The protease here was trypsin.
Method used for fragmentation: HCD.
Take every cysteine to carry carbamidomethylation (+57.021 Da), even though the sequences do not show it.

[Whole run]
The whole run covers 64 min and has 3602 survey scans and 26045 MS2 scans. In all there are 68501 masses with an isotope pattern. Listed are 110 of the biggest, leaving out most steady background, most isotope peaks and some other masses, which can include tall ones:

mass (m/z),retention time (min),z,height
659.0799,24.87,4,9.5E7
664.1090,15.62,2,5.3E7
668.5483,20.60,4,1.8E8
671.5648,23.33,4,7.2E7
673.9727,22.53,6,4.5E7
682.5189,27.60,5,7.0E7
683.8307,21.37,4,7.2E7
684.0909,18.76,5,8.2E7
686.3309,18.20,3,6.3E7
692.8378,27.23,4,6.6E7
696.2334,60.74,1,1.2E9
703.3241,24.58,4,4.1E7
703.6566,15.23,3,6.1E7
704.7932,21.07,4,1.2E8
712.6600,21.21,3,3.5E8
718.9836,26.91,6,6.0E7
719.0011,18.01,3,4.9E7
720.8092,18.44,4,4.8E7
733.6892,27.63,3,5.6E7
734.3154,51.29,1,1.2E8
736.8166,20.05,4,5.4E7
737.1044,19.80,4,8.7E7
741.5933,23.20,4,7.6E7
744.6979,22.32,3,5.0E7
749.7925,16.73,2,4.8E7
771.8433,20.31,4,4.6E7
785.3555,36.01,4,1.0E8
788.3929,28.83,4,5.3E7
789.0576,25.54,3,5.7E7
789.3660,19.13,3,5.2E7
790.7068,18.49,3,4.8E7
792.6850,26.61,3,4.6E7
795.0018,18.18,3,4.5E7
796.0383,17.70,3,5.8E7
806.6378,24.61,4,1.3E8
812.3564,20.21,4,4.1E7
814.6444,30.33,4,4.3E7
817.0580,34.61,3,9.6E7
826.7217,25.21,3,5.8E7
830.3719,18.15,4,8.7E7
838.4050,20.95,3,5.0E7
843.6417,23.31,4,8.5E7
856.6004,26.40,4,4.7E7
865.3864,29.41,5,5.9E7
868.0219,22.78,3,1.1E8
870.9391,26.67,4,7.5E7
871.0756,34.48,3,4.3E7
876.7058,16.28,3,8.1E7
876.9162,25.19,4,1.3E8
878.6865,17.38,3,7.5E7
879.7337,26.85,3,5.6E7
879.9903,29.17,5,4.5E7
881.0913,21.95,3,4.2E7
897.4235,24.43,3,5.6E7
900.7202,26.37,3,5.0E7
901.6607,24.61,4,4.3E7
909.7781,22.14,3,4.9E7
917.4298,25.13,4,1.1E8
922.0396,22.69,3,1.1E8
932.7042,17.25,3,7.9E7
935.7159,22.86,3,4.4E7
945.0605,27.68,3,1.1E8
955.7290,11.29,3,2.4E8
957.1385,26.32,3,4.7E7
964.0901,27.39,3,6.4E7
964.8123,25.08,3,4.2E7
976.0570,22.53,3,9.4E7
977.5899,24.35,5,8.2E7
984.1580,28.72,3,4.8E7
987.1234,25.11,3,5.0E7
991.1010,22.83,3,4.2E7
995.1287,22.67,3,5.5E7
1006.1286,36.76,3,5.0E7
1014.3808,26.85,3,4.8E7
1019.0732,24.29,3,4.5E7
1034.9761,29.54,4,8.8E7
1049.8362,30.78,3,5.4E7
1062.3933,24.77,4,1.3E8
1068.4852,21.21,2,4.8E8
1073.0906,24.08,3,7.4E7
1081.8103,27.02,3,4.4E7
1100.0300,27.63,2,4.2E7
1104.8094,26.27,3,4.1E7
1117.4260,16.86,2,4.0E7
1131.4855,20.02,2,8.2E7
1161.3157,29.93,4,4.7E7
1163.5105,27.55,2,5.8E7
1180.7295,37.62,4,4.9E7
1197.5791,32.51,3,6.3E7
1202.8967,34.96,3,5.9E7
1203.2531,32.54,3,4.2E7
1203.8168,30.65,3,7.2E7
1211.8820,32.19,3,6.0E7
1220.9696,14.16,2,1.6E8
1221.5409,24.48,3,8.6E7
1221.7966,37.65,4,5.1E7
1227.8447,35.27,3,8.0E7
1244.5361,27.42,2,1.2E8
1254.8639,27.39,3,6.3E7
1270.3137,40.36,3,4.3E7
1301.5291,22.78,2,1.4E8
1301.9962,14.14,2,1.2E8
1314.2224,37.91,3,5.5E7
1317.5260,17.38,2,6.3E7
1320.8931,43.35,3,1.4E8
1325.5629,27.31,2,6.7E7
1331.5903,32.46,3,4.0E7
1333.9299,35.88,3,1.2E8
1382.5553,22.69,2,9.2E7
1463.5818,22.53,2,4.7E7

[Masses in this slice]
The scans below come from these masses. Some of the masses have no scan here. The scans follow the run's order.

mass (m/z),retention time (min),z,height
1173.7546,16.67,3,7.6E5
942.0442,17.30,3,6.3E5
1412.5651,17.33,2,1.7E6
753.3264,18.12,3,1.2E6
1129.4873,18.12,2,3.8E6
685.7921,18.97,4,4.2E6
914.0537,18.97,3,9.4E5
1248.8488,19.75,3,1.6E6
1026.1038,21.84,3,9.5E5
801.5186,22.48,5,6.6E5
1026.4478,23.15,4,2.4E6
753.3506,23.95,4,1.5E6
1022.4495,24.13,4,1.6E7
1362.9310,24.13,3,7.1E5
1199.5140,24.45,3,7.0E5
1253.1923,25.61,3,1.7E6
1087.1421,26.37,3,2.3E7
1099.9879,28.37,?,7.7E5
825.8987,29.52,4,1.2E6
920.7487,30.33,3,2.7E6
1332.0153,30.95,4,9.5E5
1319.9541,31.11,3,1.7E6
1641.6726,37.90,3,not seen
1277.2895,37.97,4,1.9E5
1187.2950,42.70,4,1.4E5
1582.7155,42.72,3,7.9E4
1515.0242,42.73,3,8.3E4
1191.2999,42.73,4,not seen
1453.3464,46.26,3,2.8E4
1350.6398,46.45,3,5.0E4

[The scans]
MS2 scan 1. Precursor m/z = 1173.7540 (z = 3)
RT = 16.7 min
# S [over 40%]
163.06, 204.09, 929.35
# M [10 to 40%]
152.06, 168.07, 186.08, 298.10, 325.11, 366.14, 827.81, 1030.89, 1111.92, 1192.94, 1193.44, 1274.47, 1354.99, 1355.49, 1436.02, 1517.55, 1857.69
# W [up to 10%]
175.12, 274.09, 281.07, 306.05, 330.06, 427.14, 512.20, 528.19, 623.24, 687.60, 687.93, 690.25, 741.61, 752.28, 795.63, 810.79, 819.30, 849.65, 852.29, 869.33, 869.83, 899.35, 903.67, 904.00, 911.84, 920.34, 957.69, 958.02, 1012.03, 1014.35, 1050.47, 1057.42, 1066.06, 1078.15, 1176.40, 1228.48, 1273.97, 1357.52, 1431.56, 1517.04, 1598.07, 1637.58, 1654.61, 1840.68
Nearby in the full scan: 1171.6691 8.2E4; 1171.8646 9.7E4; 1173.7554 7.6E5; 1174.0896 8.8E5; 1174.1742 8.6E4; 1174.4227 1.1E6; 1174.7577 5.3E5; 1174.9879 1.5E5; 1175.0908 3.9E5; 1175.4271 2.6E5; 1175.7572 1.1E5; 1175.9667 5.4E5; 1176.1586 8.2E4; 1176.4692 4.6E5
Suggested sequence: CHEGNGTFECGACR carrying about 1865 Da of N-glycan of unsettled composition
Estimated probability: 0.90
Assigned peaks:
mz,ion
204.09,HexNAc
929.35,Y1^2+
168.07,HexNAc-2H2O
366.14,HexHexNAc
1857.69,Y1
1030.89,Y2^2+
1193.44,Y4^2+ 13C
186.08,HexNAc-H2O
298.10,b2
1111.92,Y3^2+
1274.47,Y5^2+ 13C
1192.94,Y4^2+
827.81,Y0^2+
1273.97,Y5^2+
1654.61,Y0
528.19,Hex2HexNAc
427.14,b3
623.24,y5
687.93,Y2^3+ 13C
795.63,Y4^3+
1057.42,y9
849.65,Y5^3+
741.61,Y3^3+
752.28,y6
899.35,y7
687.60,Y2^3+
175.12,y1
1357.52,y12
1228.48,y11

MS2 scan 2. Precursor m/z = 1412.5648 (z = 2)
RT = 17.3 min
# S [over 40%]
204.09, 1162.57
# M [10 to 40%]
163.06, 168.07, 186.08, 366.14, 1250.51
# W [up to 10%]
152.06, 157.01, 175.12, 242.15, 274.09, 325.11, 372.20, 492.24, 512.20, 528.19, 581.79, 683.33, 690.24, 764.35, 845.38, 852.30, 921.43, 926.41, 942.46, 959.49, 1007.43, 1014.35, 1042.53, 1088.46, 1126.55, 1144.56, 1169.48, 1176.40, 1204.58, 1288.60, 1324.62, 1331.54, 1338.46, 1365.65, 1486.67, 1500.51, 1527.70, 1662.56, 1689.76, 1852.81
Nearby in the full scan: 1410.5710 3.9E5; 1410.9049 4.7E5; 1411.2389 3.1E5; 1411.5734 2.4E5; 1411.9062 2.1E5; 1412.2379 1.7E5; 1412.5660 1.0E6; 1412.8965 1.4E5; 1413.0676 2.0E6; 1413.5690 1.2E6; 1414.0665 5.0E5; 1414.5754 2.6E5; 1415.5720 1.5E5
Suggested sequence: LQLSNDNR carrying about 1865 Da of N-glycan of unsettled composition
Estimated probability: 0.90
Assigned peaks:
mz,ion
1162.57,Y1
204.09,HexNAc
168.07,HexNAc-2H2O
366.14,HexHexNAc
186.08,HexNAc-H2O
1365.65,Y2
1527.70,Y3
959.49,Y0
683.33,Y2^2+
528.19,Hex2HexNAc
242.15,b2
581.79,Y1^2+
764.35,Y3^2+
845.38,Y4^2+
926.41,Y5^2+
1689.76,Y4
175.12,y1

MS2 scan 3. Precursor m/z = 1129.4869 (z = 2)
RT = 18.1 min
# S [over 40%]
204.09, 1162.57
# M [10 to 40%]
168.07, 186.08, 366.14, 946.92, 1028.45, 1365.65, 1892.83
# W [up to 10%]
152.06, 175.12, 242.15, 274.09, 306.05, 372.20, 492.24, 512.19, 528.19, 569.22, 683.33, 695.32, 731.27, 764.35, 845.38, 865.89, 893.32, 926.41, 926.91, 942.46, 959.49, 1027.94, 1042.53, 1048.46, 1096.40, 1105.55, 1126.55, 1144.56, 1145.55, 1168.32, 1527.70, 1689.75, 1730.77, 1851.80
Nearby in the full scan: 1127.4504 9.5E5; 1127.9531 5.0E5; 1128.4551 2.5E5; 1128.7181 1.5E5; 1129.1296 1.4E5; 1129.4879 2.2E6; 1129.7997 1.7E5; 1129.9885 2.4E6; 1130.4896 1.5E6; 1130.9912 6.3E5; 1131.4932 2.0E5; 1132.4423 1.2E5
Suggested sequence: LQLSNDNR with an N-glycan of about 1298 Da, composition not settled
Estimated probability: 0.90
Assigned peaks:
mz,ion
204.09,HexNAc
1162.57,Y1
186.08,HexNAc-H2O
168.07,HexNAc-2H2O
1365.65,Y2
366.14,HexHexNAc
1527.70,Y3
683.33,Y2^2+
959.49,Y0
1689.75,Y4
764.35,Y3^2+
242.15,b2
845.38,Y4^2+
528.19,Hex2HexNAc
1851.80,Y5
926.91,Y5^2+ 13C
175.12,y1
926.41,Y5^2+

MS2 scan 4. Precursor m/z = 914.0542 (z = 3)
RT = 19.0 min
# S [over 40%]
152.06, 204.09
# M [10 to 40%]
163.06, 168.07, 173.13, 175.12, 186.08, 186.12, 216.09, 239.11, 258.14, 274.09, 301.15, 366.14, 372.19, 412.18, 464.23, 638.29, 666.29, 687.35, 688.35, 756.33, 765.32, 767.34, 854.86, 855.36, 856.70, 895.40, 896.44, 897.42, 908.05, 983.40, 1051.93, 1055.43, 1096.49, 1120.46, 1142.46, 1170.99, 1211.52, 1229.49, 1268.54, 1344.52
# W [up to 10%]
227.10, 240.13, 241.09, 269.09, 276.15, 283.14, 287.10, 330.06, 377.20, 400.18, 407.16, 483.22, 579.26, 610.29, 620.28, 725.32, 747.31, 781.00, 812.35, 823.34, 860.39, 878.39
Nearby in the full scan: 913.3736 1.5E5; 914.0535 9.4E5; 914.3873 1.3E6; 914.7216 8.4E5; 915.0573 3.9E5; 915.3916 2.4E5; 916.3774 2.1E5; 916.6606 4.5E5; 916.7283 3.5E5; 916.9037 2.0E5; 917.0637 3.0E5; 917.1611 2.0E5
Suggested sequence: GDGGITHSEEIN(deam)GKDSSCQTSDSTEK
Estimated probability: 0.99
Assigned peaks:
mz,ion
856.70,y24^3+
908.05,p-18^3+
1211.52,b12
464.23,y4
765.32,y14^2+
1051.93,y19^2+
1229.49,y11
1344.52,y12
1268.54,b13
767.34,y7
1120.46,y20^2+
983.40,b10
666.29,y6
1096.49,b11
258.14,y2-18
301.15,internal N(deam)GK
756.33,b15^2+
239.11,internal TH
372.19,a5
1142.46,y10
186.12,internal GK
1170.99,y21^2+
638.29,b7
1055.43,y9
895.40,y8
287.10,b4
610.29,a7
377.20,y3
276.15,y2
579.26,y5
725.32,b8
483.22,b6-18
620.28,b7-18
400.18,b5
269.09,b4-18

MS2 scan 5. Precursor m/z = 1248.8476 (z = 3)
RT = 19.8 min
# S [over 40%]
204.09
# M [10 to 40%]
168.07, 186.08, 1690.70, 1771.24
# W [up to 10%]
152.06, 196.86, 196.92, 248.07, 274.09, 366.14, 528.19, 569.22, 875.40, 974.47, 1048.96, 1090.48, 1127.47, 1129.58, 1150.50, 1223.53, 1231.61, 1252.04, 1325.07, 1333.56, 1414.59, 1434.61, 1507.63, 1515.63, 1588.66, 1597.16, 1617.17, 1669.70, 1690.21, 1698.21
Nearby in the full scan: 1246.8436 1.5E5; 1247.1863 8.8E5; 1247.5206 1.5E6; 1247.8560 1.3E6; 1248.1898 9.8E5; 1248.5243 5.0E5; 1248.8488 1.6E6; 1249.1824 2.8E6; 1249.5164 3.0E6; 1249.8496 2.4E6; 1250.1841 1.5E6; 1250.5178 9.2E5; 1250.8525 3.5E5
Suggested sequence: no reliable match

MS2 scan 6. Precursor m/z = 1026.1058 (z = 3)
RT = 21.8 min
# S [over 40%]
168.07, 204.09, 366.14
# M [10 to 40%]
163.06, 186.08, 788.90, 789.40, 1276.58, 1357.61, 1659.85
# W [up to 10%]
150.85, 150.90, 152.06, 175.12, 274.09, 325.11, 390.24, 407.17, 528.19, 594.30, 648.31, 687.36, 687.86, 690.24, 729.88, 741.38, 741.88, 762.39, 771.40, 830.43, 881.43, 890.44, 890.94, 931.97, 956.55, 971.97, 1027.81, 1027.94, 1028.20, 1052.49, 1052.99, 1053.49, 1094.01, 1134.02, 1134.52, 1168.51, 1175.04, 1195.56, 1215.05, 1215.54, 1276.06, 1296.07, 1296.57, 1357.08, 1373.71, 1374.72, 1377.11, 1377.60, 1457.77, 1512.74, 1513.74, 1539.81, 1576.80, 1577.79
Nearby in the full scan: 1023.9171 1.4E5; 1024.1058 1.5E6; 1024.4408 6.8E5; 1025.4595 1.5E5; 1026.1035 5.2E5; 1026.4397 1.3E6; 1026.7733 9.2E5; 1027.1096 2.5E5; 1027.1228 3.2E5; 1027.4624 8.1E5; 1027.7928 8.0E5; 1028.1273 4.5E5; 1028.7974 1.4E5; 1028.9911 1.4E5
Suggested sequence: not identified

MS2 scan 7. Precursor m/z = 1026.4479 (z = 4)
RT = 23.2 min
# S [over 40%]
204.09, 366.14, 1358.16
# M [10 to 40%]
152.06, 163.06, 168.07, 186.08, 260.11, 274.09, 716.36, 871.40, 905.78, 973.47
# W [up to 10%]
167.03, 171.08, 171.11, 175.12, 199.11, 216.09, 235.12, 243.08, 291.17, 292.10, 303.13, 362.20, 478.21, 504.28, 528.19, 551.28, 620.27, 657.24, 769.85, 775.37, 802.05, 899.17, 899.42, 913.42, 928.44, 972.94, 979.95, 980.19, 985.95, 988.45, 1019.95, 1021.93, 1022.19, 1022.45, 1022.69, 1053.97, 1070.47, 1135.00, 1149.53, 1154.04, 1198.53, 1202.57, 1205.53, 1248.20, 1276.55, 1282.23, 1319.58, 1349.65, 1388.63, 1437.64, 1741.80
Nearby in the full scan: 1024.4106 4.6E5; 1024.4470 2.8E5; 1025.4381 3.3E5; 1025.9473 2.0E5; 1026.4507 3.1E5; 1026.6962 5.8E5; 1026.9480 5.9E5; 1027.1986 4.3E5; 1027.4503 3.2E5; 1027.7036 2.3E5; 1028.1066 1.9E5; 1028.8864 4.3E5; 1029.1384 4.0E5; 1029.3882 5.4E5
Suggested sequence: MQVDQEEPHVEEQQQQTPAENKAESEEM(ox)ETSQAGSK
Estimated probability: 0.60
Assigned peaks:
mz,ion
260.11,b2
1437.64,b25-17^2+
1019.95,y19^2+
1021.93,p-18^4+
243.08,b2-17
362.20,y4
1070.47,y20^2+
1198.53,y22^2+
1022.19,p-17^4+
291.17,y3

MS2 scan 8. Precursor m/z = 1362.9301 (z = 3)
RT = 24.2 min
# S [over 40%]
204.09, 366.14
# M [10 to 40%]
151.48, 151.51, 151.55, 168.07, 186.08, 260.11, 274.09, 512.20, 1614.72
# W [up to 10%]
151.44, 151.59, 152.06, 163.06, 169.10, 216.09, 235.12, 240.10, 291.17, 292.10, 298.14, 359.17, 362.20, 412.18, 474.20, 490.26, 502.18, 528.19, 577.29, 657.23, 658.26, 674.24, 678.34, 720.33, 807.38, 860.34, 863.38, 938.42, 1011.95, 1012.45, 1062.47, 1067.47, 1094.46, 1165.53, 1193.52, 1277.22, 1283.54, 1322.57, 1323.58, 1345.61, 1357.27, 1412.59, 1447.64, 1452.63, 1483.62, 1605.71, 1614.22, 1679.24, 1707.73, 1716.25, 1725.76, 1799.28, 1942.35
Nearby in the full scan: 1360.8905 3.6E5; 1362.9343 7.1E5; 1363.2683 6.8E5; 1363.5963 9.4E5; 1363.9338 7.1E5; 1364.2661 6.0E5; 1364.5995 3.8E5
Suggested sequence: MQVDQEEPHVEEQQQQTPAENKAESEEMETSQAGSK
Estimated probability: 0.99
Assigned peaks:
mz,ion
260.11,b2
1614.72,y29^2+ 13C
1012.45,y19^2+ 13C
362.20,y4
1357.27,p-17^3+
291.17,y3
678.34,y7
1614.22,y29^2+
1011.95,y19^2+
1193.52,b10
1283.54,y12
577.29,y6
807.38,y8
1707.73,b14
1483.62,y14
938.42,y9
359.17,b3
474.20,b4
863.38,y16^2+
1412.59,y13
1094.46,b9
298.14,internal PAE
1323.58,b11 13C
1605.71,y29-17^2+
1725.76,y16
860.34,b7
1067.47,y10
1322.57,b11
490.26,y5
720.33,internal PHVEEQ
1447.64,y26^2+
502.18,internal DQEE
1062.47,y20^2+
412.18,internal PAEN
1165.53,a10
1799.28,b31^2+

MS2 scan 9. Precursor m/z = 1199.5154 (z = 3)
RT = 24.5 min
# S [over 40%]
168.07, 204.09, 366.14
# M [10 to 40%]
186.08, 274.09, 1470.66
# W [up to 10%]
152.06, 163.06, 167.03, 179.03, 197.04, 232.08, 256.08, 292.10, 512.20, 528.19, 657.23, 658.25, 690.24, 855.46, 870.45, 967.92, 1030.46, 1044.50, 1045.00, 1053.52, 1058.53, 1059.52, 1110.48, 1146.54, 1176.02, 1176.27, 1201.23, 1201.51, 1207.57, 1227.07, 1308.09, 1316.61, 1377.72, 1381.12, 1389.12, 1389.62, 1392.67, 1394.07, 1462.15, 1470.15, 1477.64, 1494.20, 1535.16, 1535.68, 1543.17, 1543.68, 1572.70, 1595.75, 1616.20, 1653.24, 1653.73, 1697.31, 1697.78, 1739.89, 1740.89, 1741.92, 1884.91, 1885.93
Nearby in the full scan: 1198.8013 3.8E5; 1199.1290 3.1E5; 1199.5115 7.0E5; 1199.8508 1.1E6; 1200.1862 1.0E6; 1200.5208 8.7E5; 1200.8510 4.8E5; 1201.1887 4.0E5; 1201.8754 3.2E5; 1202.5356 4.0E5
Suggested sequence: none found

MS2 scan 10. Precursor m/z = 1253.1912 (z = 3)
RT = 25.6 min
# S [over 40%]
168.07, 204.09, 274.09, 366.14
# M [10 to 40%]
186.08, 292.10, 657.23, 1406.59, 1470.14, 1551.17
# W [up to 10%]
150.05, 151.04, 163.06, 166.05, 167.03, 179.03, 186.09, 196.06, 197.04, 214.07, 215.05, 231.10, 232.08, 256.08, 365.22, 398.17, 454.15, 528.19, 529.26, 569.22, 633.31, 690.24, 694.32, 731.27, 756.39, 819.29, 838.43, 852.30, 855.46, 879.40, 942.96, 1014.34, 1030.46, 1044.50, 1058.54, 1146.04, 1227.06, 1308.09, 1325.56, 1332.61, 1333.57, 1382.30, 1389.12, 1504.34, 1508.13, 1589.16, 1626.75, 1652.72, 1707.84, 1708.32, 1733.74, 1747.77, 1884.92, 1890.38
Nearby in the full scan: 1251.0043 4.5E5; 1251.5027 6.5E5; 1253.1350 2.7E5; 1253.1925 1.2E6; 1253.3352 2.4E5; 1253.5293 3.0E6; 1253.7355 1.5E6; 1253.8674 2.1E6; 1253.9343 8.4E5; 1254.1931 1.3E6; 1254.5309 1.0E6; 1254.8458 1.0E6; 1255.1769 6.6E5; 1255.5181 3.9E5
Suggested sequence: GQTEIQVNCPPAVTEN(HexNAc3Hex6NeuAc1)K
Estimated probability: 0.90
Assigned peaks:
mz,ion
204.09,HexNAc
366.14,HexHexNAc
274.09,NeuAc-H2O
168.07,HexNAc-2H2O
186.08,HexNAc-H2O
657.23,HexHexNAcNeuAc
292.10,NeuAc
1044.50,Y1^2+
1389.12,Y5^2+
528.19,Hex2HexNAc
855.46,y8
1308.09,Y4^2+
1030.46,b9
1884.92,Y0
838.43,y8-17
1146.04,Y2^2+
942.96,Y0^2+
1227.06,Y3^2+
186.09,b2
756.39,b7
398.17,b4-18
231.10,internal TE
365.22,internal PPAV
529.26,b5

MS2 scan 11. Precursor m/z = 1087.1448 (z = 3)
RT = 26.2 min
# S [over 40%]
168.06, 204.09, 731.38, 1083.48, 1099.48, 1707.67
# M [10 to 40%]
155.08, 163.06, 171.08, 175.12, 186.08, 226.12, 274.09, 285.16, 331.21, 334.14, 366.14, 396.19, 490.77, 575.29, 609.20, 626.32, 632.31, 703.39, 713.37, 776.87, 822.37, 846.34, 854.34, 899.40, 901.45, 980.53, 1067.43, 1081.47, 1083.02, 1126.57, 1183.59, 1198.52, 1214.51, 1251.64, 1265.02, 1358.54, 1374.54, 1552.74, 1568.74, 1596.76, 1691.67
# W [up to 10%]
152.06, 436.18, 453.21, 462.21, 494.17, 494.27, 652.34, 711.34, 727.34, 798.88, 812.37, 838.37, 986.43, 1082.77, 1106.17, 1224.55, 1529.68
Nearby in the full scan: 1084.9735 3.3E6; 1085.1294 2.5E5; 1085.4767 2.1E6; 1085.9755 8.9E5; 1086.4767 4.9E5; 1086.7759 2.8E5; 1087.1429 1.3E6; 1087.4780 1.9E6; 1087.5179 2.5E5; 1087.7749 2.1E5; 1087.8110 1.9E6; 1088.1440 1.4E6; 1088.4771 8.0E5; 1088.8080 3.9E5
Suggested sequence: GPP(ox)GHLGVP(ox)GPQGPSGQP(ox)GYCDP(ox)SSCSAYGVR
Estimated probability: 0.70
Assigned peaks:
mz,ion
731.38,b8
1099.48,y10
1707.67,y15
1265.02,y24^2+
854.34,y15^2+
171.08,internal P(ox)G
175.12,y1
609.20,internal P(ox)GYCD
1374.54,y12
1552.74,b17
1126.57,b12
703.39,a8
1081.47,p-17^3+
575.29,b6
155.08,b2
1183.59,b13
1214.51,y11
331.21,y3
713.37,b8-18
226.12,internal PQ
396.19,internal P(ox)GPQ
901.45,b10
776.87,b17^2+
632.31,b7
334.14,internal P(ox)GY
899.40,y8
1067.43,y20^2+
652.34,y6
812.37,y7
494.27,y4
986.43,y9
462.21,b5
494.17,internal P(ox)GYC
453.21,internal P(ox)GPQG

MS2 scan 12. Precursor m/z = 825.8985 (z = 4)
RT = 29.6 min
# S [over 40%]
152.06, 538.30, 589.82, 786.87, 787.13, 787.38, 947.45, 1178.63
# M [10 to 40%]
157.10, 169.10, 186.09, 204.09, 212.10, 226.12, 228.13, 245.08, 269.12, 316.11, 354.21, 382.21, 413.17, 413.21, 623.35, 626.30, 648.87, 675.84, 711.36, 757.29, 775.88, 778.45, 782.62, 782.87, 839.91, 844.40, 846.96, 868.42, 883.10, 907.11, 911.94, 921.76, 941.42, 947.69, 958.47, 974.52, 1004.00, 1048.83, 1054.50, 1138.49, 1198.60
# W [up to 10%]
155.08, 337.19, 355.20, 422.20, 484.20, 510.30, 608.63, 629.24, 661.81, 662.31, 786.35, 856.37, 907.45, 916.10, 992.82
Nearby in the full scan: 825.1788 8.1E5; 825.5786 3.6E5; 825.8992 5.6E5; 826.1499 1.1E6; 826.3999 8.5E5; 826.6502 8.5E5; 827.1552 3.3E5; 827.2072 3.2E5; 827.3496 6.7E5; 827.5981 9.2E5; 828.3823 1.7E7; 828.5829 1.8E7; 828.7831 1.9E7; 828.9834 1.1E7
Suggested sequence: GVPNGIPAEDSEQLASGQEAGDPGCLKPLHEK
Estimated probability: 0.90
Assigned peaks:
mz,ion
787.13,y30^4+ 13C
787.38,y30^4+ 13C2
786.87,y30^4+
589.82,y10^2+
947.45,y18^2+
538.30,b6
1178.63,y10
921.76,y26^3+
911.94,y17^2+
382.21,internal PNGI
868.42,y16^2+
623.35,y5
775.88,y14^2+
711.36,y13^2+
269.12,internal PNG
675.84,y12^2+
413.17,internal PAED
1048.83,y30^3+
1004.00,y19^2+
316.11,internal AED
839.91,y15^2+
157.10,b2
413.21,y3
510.30,a6
629.24,internal PAEDSE

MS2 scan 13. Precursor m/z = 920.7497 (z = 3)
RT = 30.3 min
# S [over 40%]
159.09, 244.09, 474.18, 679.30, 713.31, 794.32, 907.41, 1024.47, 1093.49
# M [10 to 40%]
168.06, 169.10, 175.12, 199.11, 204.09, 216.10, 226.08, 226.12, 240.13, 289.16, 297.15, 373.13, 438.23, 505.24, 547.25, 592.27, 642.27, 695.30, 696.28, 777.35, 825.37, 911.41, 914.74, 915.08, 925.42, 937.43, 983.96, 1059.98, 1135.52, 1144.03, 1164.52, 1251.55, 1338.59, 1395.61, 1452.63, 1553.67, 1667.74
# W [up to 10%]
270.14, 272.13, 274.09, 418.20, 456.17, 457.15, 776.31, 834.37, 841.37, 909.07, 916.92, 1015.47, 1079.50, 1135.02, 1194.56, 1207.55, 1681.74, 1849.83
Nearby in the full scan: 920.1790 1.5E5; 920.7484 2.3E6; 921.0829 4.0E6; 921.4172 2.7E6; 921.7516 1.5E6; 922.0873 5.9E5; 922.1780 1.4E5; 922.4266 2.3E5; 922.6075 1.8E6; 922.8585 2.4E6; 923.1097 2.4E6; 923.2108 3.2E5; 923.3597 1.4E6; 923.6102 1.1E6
Suggested sequence: NEETPAAPTPAGATGGSSAWLDSSSENR
Estimated probability: 0.99
Assigned peaks:
mz,ion
794.32,y7
474.18,b4
1093.49,y9
907.41,y8
713.31,b7
679.30,y6
1024.47,y21^2+
244.09,b2
159.09,W immonium
373.13,b3
1144.03,y24^2+
925.42,y19^2+
1164.52,y10
505.24,y4
289.16,y2
1452.63,y14
169.10,internal PA
216.10,a2
911.41,b9
915.08,p-17^3+
642.27,b6
1251.55,y11
592.27,y5
226.12,internal PAG
1059.98,y22^2+
695.30,b7-18
175.12,y1
240.13,internal PAA
1667.74,b19
547.25,y9^2+
696.28,b7-17
1135.52,y24-17^2+
1553.67,y15
226.08,b2-18
438.23,internal PAAPT
914.74,p-18^3+
1338.59,y12
297.15,internal PAGA
1395.61,y13
199.11,internal TP
418.20,y3
1015.47,y21-18^2+
1207.55,b13
1079.50,b11
841.37,y17^2+
272.13,y2-17
1135.02,y24-18^2+
456.17,b4-18
457.15,b4-17
776.31,y7-18
1194.56,y25^2+
1849.83,y19
270.14,internal TPA
1681.74,y17

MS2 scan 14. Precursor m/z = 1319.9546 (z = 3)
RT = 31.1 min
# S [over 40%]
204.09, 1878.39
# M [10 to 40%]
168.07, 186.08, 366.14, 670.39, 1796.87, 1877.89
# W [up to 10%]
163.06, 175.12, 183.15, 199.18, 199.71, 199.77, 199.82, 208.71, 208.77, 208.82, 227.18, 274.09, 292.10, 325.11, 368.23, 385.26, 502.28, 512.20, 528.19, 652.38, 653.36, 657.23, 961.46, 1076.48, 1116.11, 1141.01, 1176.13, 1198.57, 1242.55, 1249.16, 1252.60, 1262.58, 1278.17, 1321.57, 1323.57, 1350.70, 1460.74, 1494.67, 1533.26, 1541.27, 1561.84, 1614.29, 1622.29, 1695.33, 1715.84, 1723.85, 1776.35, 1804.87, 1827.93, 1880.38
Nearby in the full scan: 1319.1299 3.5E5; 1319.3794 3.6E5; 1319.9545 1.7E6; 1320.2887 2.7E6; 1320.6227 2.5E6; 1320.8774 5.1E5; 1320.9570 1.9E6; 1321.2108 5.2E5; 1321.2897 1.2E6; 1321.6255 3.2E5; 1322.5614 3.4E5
Suggested sequence: IIVPLNNRENISDPTSPLR, glycosylated (about 1810 Da of glycan, composition uncertain)
Estimated probability: 0.90
Assigned peaks:
mz,ion
204.09,HexNAc
366.14,HexHexNAc
168.07,HexNAc-2H2O
670.39,y6
186.08,HexNAc-H2O
1249.16,Y1+Fuc^2+
175.12,y1
1350.70,Y2+Fuc^2+
528.19,Hex2HexNAc
512.20,HexHexNAcFuc
1176.13,Y1^2+
227.18,b2
199.18,a2
368.23,y3-17
652.38,y6-18
653.36,y6-17
385.26,y3

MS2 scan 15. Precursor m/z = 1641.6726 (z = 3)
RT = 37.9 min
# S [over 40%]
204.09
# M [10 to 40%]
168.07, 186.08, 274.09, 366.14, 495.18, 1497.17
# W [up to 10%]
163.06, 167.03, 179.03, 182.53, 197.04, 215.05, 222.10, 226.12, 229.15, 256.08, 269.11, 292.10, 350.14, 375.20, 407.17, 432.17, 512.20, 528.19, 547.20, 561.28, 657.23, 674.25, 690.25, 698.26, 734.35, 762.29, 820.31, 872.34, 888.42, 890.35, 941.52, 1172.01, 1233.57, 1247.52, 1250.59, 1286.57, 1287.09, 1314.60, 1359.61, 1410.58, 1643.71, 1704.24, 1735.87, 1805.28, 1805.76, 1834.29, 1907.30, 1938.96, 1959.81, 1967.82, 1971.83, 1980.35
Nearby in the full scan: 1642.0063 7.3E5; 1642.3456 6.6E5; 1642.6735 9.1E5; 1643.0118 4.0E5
Suggested sequence: unassigned

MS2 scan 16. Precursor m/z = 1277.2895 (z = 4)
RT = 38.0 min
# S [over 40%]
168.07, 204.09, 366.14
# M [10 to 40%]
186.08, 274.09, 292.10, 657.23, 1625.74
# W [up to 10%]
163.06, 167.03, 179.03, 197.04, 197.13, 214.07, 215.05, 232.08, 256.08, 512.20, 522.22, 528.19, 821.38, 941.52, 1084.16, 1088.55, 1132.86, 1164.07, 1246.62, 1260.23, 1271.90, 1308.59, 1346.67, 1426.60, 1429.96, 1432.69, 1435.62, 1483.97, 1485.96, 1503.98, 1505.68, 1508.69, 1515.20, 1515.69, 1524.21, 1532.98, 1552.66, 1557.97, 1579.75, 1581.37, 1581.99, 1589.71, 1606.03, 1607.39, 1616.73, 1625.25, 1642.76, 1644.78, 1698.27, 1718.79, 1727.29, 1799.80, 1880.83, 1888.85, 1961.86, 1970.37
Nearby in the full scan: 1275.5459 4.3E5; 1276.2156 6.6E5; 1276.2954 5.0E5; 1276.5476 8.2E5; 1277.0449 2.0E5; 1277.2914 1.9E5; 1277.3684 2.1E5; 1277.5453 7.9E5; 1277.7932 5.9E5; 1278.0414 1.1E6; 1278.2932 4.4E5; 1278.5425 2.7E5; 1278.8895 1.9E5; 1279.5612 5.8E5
Suggested sequence: QLGCGEAIN(HexNAc4Hex5Fuc1NeuAc1)ATGSAHFGEGTGPIWLDEMK
Estimated probability: 0.90
Assigned peaks:
mz,ion
204.09,HexNAc
366.14,HexHexNAc
168.07,HexNAc-2H2O
274.09,NeuAc-H2O
186.08,HexNAc-H2O
657.23,HexHexNAcNeuAc
292.10,NeuAc
1625.74,Y1^2+ 13C
528.19,Hex2HexNAc
1625.25,Y1^2+
821.38,y6
512.20,HexHexNAcFuc
1698.27,Y1+Fuc^2+
1799.80,Y2+Fuc^2+
1579.75,y14
1432.69,y13
1088.55,y9
1246.62,y11
1888.85,Y4^2+
522.22,y4

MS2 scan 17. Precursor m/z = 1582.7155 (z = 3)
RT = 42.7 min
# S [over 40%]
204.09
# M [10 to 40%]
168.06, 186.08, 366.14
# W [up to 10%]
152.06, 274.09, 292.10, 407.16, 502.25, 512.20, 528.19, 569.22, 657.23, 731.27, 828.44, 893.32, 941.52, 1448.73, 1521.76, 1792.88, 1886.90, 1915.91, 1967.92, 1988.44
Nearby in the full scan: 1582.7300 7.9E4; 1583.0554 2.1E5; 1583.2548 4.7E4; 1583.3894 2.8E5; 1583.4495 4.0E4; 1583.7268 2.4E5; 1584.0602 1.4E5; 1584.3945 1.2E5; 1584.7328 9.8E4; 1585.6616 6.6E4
Suggested sequence: no peptide assigned

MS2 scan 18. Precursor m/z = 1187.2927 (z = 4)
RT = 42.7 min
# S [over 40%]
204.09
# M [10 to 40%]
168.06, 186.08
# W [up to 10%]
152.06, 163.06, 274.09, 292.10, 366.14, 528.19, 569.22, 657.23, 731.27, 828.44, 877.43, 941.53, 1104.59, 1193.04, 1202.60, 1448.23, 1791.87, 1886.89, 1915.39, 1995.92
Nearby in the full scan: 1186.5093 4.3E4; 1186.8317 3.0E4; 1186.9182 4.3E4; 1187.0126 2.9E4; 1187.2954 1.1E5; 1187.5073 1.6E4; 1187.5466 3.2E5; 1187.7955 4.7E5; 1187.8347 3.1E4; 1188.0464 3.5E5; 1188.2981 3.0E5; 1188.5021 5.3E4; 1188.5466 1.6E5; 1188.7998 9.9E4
Suggested sequence: none found

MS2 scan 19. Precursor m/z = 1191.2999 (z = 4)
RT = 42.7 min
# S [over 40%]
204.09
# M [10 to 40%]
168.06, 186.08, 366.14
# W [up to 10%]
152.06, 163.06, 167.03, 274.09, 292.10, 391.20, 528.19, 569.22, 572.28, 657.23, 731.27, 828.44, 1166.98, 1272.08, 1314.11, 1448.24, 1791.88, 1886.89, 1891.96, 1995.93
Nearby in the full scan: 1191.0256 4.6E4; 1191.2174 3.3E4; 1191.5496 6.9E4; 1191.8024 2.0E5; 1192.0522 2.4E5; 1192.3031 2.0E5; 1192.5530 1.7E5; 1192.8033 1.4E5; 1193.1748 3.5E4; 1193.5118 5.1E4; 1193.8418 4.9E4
Suggested sequence: unassigned

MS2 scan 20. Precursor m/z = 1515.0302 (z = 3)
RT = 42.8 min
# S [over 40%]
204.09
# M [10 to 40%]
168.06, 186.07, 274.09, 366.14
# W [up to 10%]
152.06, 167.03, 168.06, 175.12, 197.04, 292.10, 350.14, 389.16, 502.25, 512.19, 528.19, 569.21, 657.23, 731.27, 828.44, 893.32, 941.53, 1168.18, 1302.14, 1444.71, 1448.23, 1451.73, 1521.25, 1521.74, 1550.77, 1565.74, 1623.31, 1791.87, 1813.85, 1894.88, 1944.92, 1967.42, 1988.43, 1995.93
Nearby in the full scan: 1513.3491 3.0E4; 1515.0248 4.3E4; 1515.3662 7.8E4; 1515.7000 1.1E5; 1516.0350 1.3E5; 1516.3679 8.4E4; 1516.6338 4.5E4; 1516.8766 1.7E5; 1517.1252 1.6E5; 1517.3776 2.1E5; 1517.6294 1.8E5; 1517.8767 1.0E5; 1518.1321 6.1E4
Suggested sequence: SDSVILNVLYGPDAPTISPLNTSYR with an N-glycan of about 1851 Da, composition not settled
Estimated probability: 0.90
Assigned peaks:
mz,ion
204.09,HexNAc
366.14,HexHexNAc
168.06,HexNAc-2H2O
186.07,HexNAc-H2O
528.19,Hex2HexNAc
828.44,b8
1521.74,Y1+Fuc^2+ 13C
1448.23,Y1^2+
512.19,HexHexNAcFuc
502.25,b5
175.12,y1
389.16,b4
941.53,b9
1521.25,Y1+Fuc^2+
1444.71,b14

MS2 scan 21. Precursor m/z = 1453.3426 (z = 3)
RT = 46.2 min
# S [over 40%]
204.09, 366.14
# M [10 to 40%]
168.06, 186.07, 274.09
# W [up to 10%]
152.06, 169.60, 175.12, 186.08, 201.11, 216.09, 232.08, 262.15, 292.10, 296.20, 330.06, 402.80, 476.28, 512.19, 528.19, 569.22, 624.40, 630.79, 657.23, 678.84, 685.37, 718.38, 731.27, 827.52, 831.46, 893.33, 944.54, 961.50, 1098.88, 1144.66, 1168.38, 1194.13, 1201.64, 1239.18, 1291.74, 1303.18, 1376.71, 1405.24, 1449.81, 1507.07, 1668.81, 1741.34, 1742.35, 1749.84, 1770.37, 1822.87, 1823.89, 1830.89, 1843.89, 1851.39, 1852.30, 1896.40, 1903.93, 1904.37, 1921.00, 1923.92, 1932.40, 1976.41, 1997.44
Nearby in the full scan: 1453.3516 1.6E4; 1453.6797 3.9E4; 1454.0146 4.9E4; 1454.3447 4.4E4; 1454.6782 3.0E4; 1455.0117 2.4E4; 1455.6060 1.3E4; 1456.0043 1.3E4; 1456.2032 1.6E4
Suggested sequence: LSLLEEPGNGTFTVILNQLTSR with an N-glycan of about 1956 Da, composition not settled
Estimated probability: 0.90
Assigned peaks:
mz,ion
204.09,HexNAc
366.14,HexHexNAc
168.06,HexNAc-2H2O
186.07,HexNAc-H2O
512.19,HexHexNAcFuc
528.19,Hex2HexNAc
831.46,y7
1303.18,Y1^2+
944.54,y8
262.15,y2
1144.66,y10
718.38,y6
1291.74,y11
685.37,b6
175.12,y1
296.20,b3-18
476.28,y4
1201.64,Y0^2+
1449.81,y13
1098.88,Y5^3+

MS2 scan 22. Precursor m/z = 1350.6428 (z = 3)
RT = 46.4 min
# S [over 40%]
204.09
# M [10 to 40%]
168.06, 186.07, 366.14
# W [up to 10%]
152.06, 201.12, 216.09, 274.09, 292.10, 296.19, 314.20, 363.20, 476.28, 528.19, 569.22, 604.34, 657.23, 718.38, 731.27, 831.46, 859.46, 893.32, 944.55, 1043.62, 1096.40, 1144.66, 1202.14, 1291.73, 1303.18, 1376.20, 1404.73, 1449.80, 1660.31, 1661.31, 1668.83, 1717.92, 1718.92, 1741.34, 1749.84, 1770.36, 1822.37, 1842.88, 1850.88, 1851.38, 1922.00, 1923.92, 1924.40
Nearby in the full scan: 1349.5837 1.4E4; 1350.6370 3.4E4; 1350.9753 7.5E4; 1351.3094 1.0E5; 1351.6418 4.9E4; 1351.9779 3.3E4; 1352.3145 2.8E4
Suggested sequence: LSLLEEPGNGTFTVILNQLTSR plus an N-glycan near 1648 Da; its composition is open
Estimated probability: 0.90
Assigned peaks:
mz,ion
204.09,HexNAc
186.07,HexNAc-H2O
168.06,HexNAc-2H2O
366.14,HexHexNAc
1303.18,Y1^2+
944.55,y8
831.46,y7
718.38,y6
1449.80,y13
528.19,Hex2HexNAc
1144.66,y10
363.20,y3
296.19,b3-18
1718.92,y16 13C
1291.73,y11
1717.92,y16
1376.20,Y1+Fuc^2+
859.46,y16^2+
1043.62,y9
476.28,y4
1404.73,Y2^2+
201.12,b2
604.34,y5
314.20,b3

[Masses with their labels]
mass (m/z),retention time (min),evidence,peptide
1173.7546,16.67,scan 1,"CHEGNGTFECGACR with an N-glycan of about 1865 Da, composition not settled"
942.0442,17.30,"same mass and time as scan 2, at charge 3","LQLSNDNR with an N-glycan of about 1865 Da, composition not settled"
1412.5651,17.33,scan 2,LQLSNDNR carrying about 1865 Da of N-glycan of unsettled composition
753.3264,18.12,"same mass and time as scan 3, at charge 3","LQLSNDNR, glycosylated (about 1298 Da of glycan, composition uncertain)"
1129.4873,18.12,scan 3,LQLSNDNR plus an N-glycan near 1298 Da; its composition is open
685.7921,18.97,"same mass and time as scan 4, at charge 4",GDGGITHSEEIN(deam)GKDSSCQTSDSTEK
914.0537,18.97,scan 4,GDGGITHSEEIN(deam)GKDSSCQTSDSTEK
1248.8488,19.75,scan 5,unassigned
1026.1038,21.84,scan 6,unassigned
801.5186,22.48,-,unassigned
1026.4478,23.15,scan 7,MQVDQEEPHVEEQQQQTPAENKAESEEM(ox)ETSQAGSK (uncertain)
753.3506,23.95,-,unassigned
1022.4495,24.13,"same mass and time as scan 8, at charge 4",MQVDQEEPHVEEQQQQTPAENKAESEEMETSQAGSK
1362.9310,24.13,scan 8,MQVDQEEPHVEEQQQQTPAENKAESEEMETSQAGSK
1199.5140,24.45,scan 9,unassigned
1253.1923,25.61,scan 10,GQTEIQVNCPPAVTEN(HexNAc3Hex6NeuAc1)K
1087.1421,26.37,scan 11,GPP(ox)GHLGVP(ox)GPQGPSGQP(ox)GYCDP(ox)SSCSAYGVR (uncertain)
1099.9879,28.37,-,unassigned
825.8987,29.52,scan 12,GVPNGIPAEDSEQLASGQEAGDPGCLKPLHEK
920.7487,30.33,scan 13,NEETPAAPTPAGATGGSSAWLDSSSENR
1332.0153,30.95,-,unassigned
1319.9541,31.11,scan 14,"IIVPLNNRENISDPTSPLR with an N-glycan of about 1810 Da, composition not settled"
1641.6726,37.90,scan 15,unassigned
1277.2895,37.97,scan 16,QLGCGEAIN(HexNAc4Hex5Fuc1NeuAc1)ATGSAHFGEGTGPIWLDEMK
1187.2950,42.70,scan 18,unassigned
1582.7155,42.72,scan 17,unassigned
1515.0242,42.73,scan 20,"SDSVILNVLYGPDAPTISPLNTSYR with an N-glycan of about 1851 Da, composition not settled"
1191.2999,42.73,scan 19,unassigned
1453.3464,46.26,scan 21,LSLLEEPGNGTFTVILNQLTSR carrying about 1956 Da of N-glycan of unsettled composition
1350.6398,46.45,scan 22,"LSLLEEPGNGTFTVILNQLTSR, glycosylated (about 1648 Da of glycan, composition uncertain)"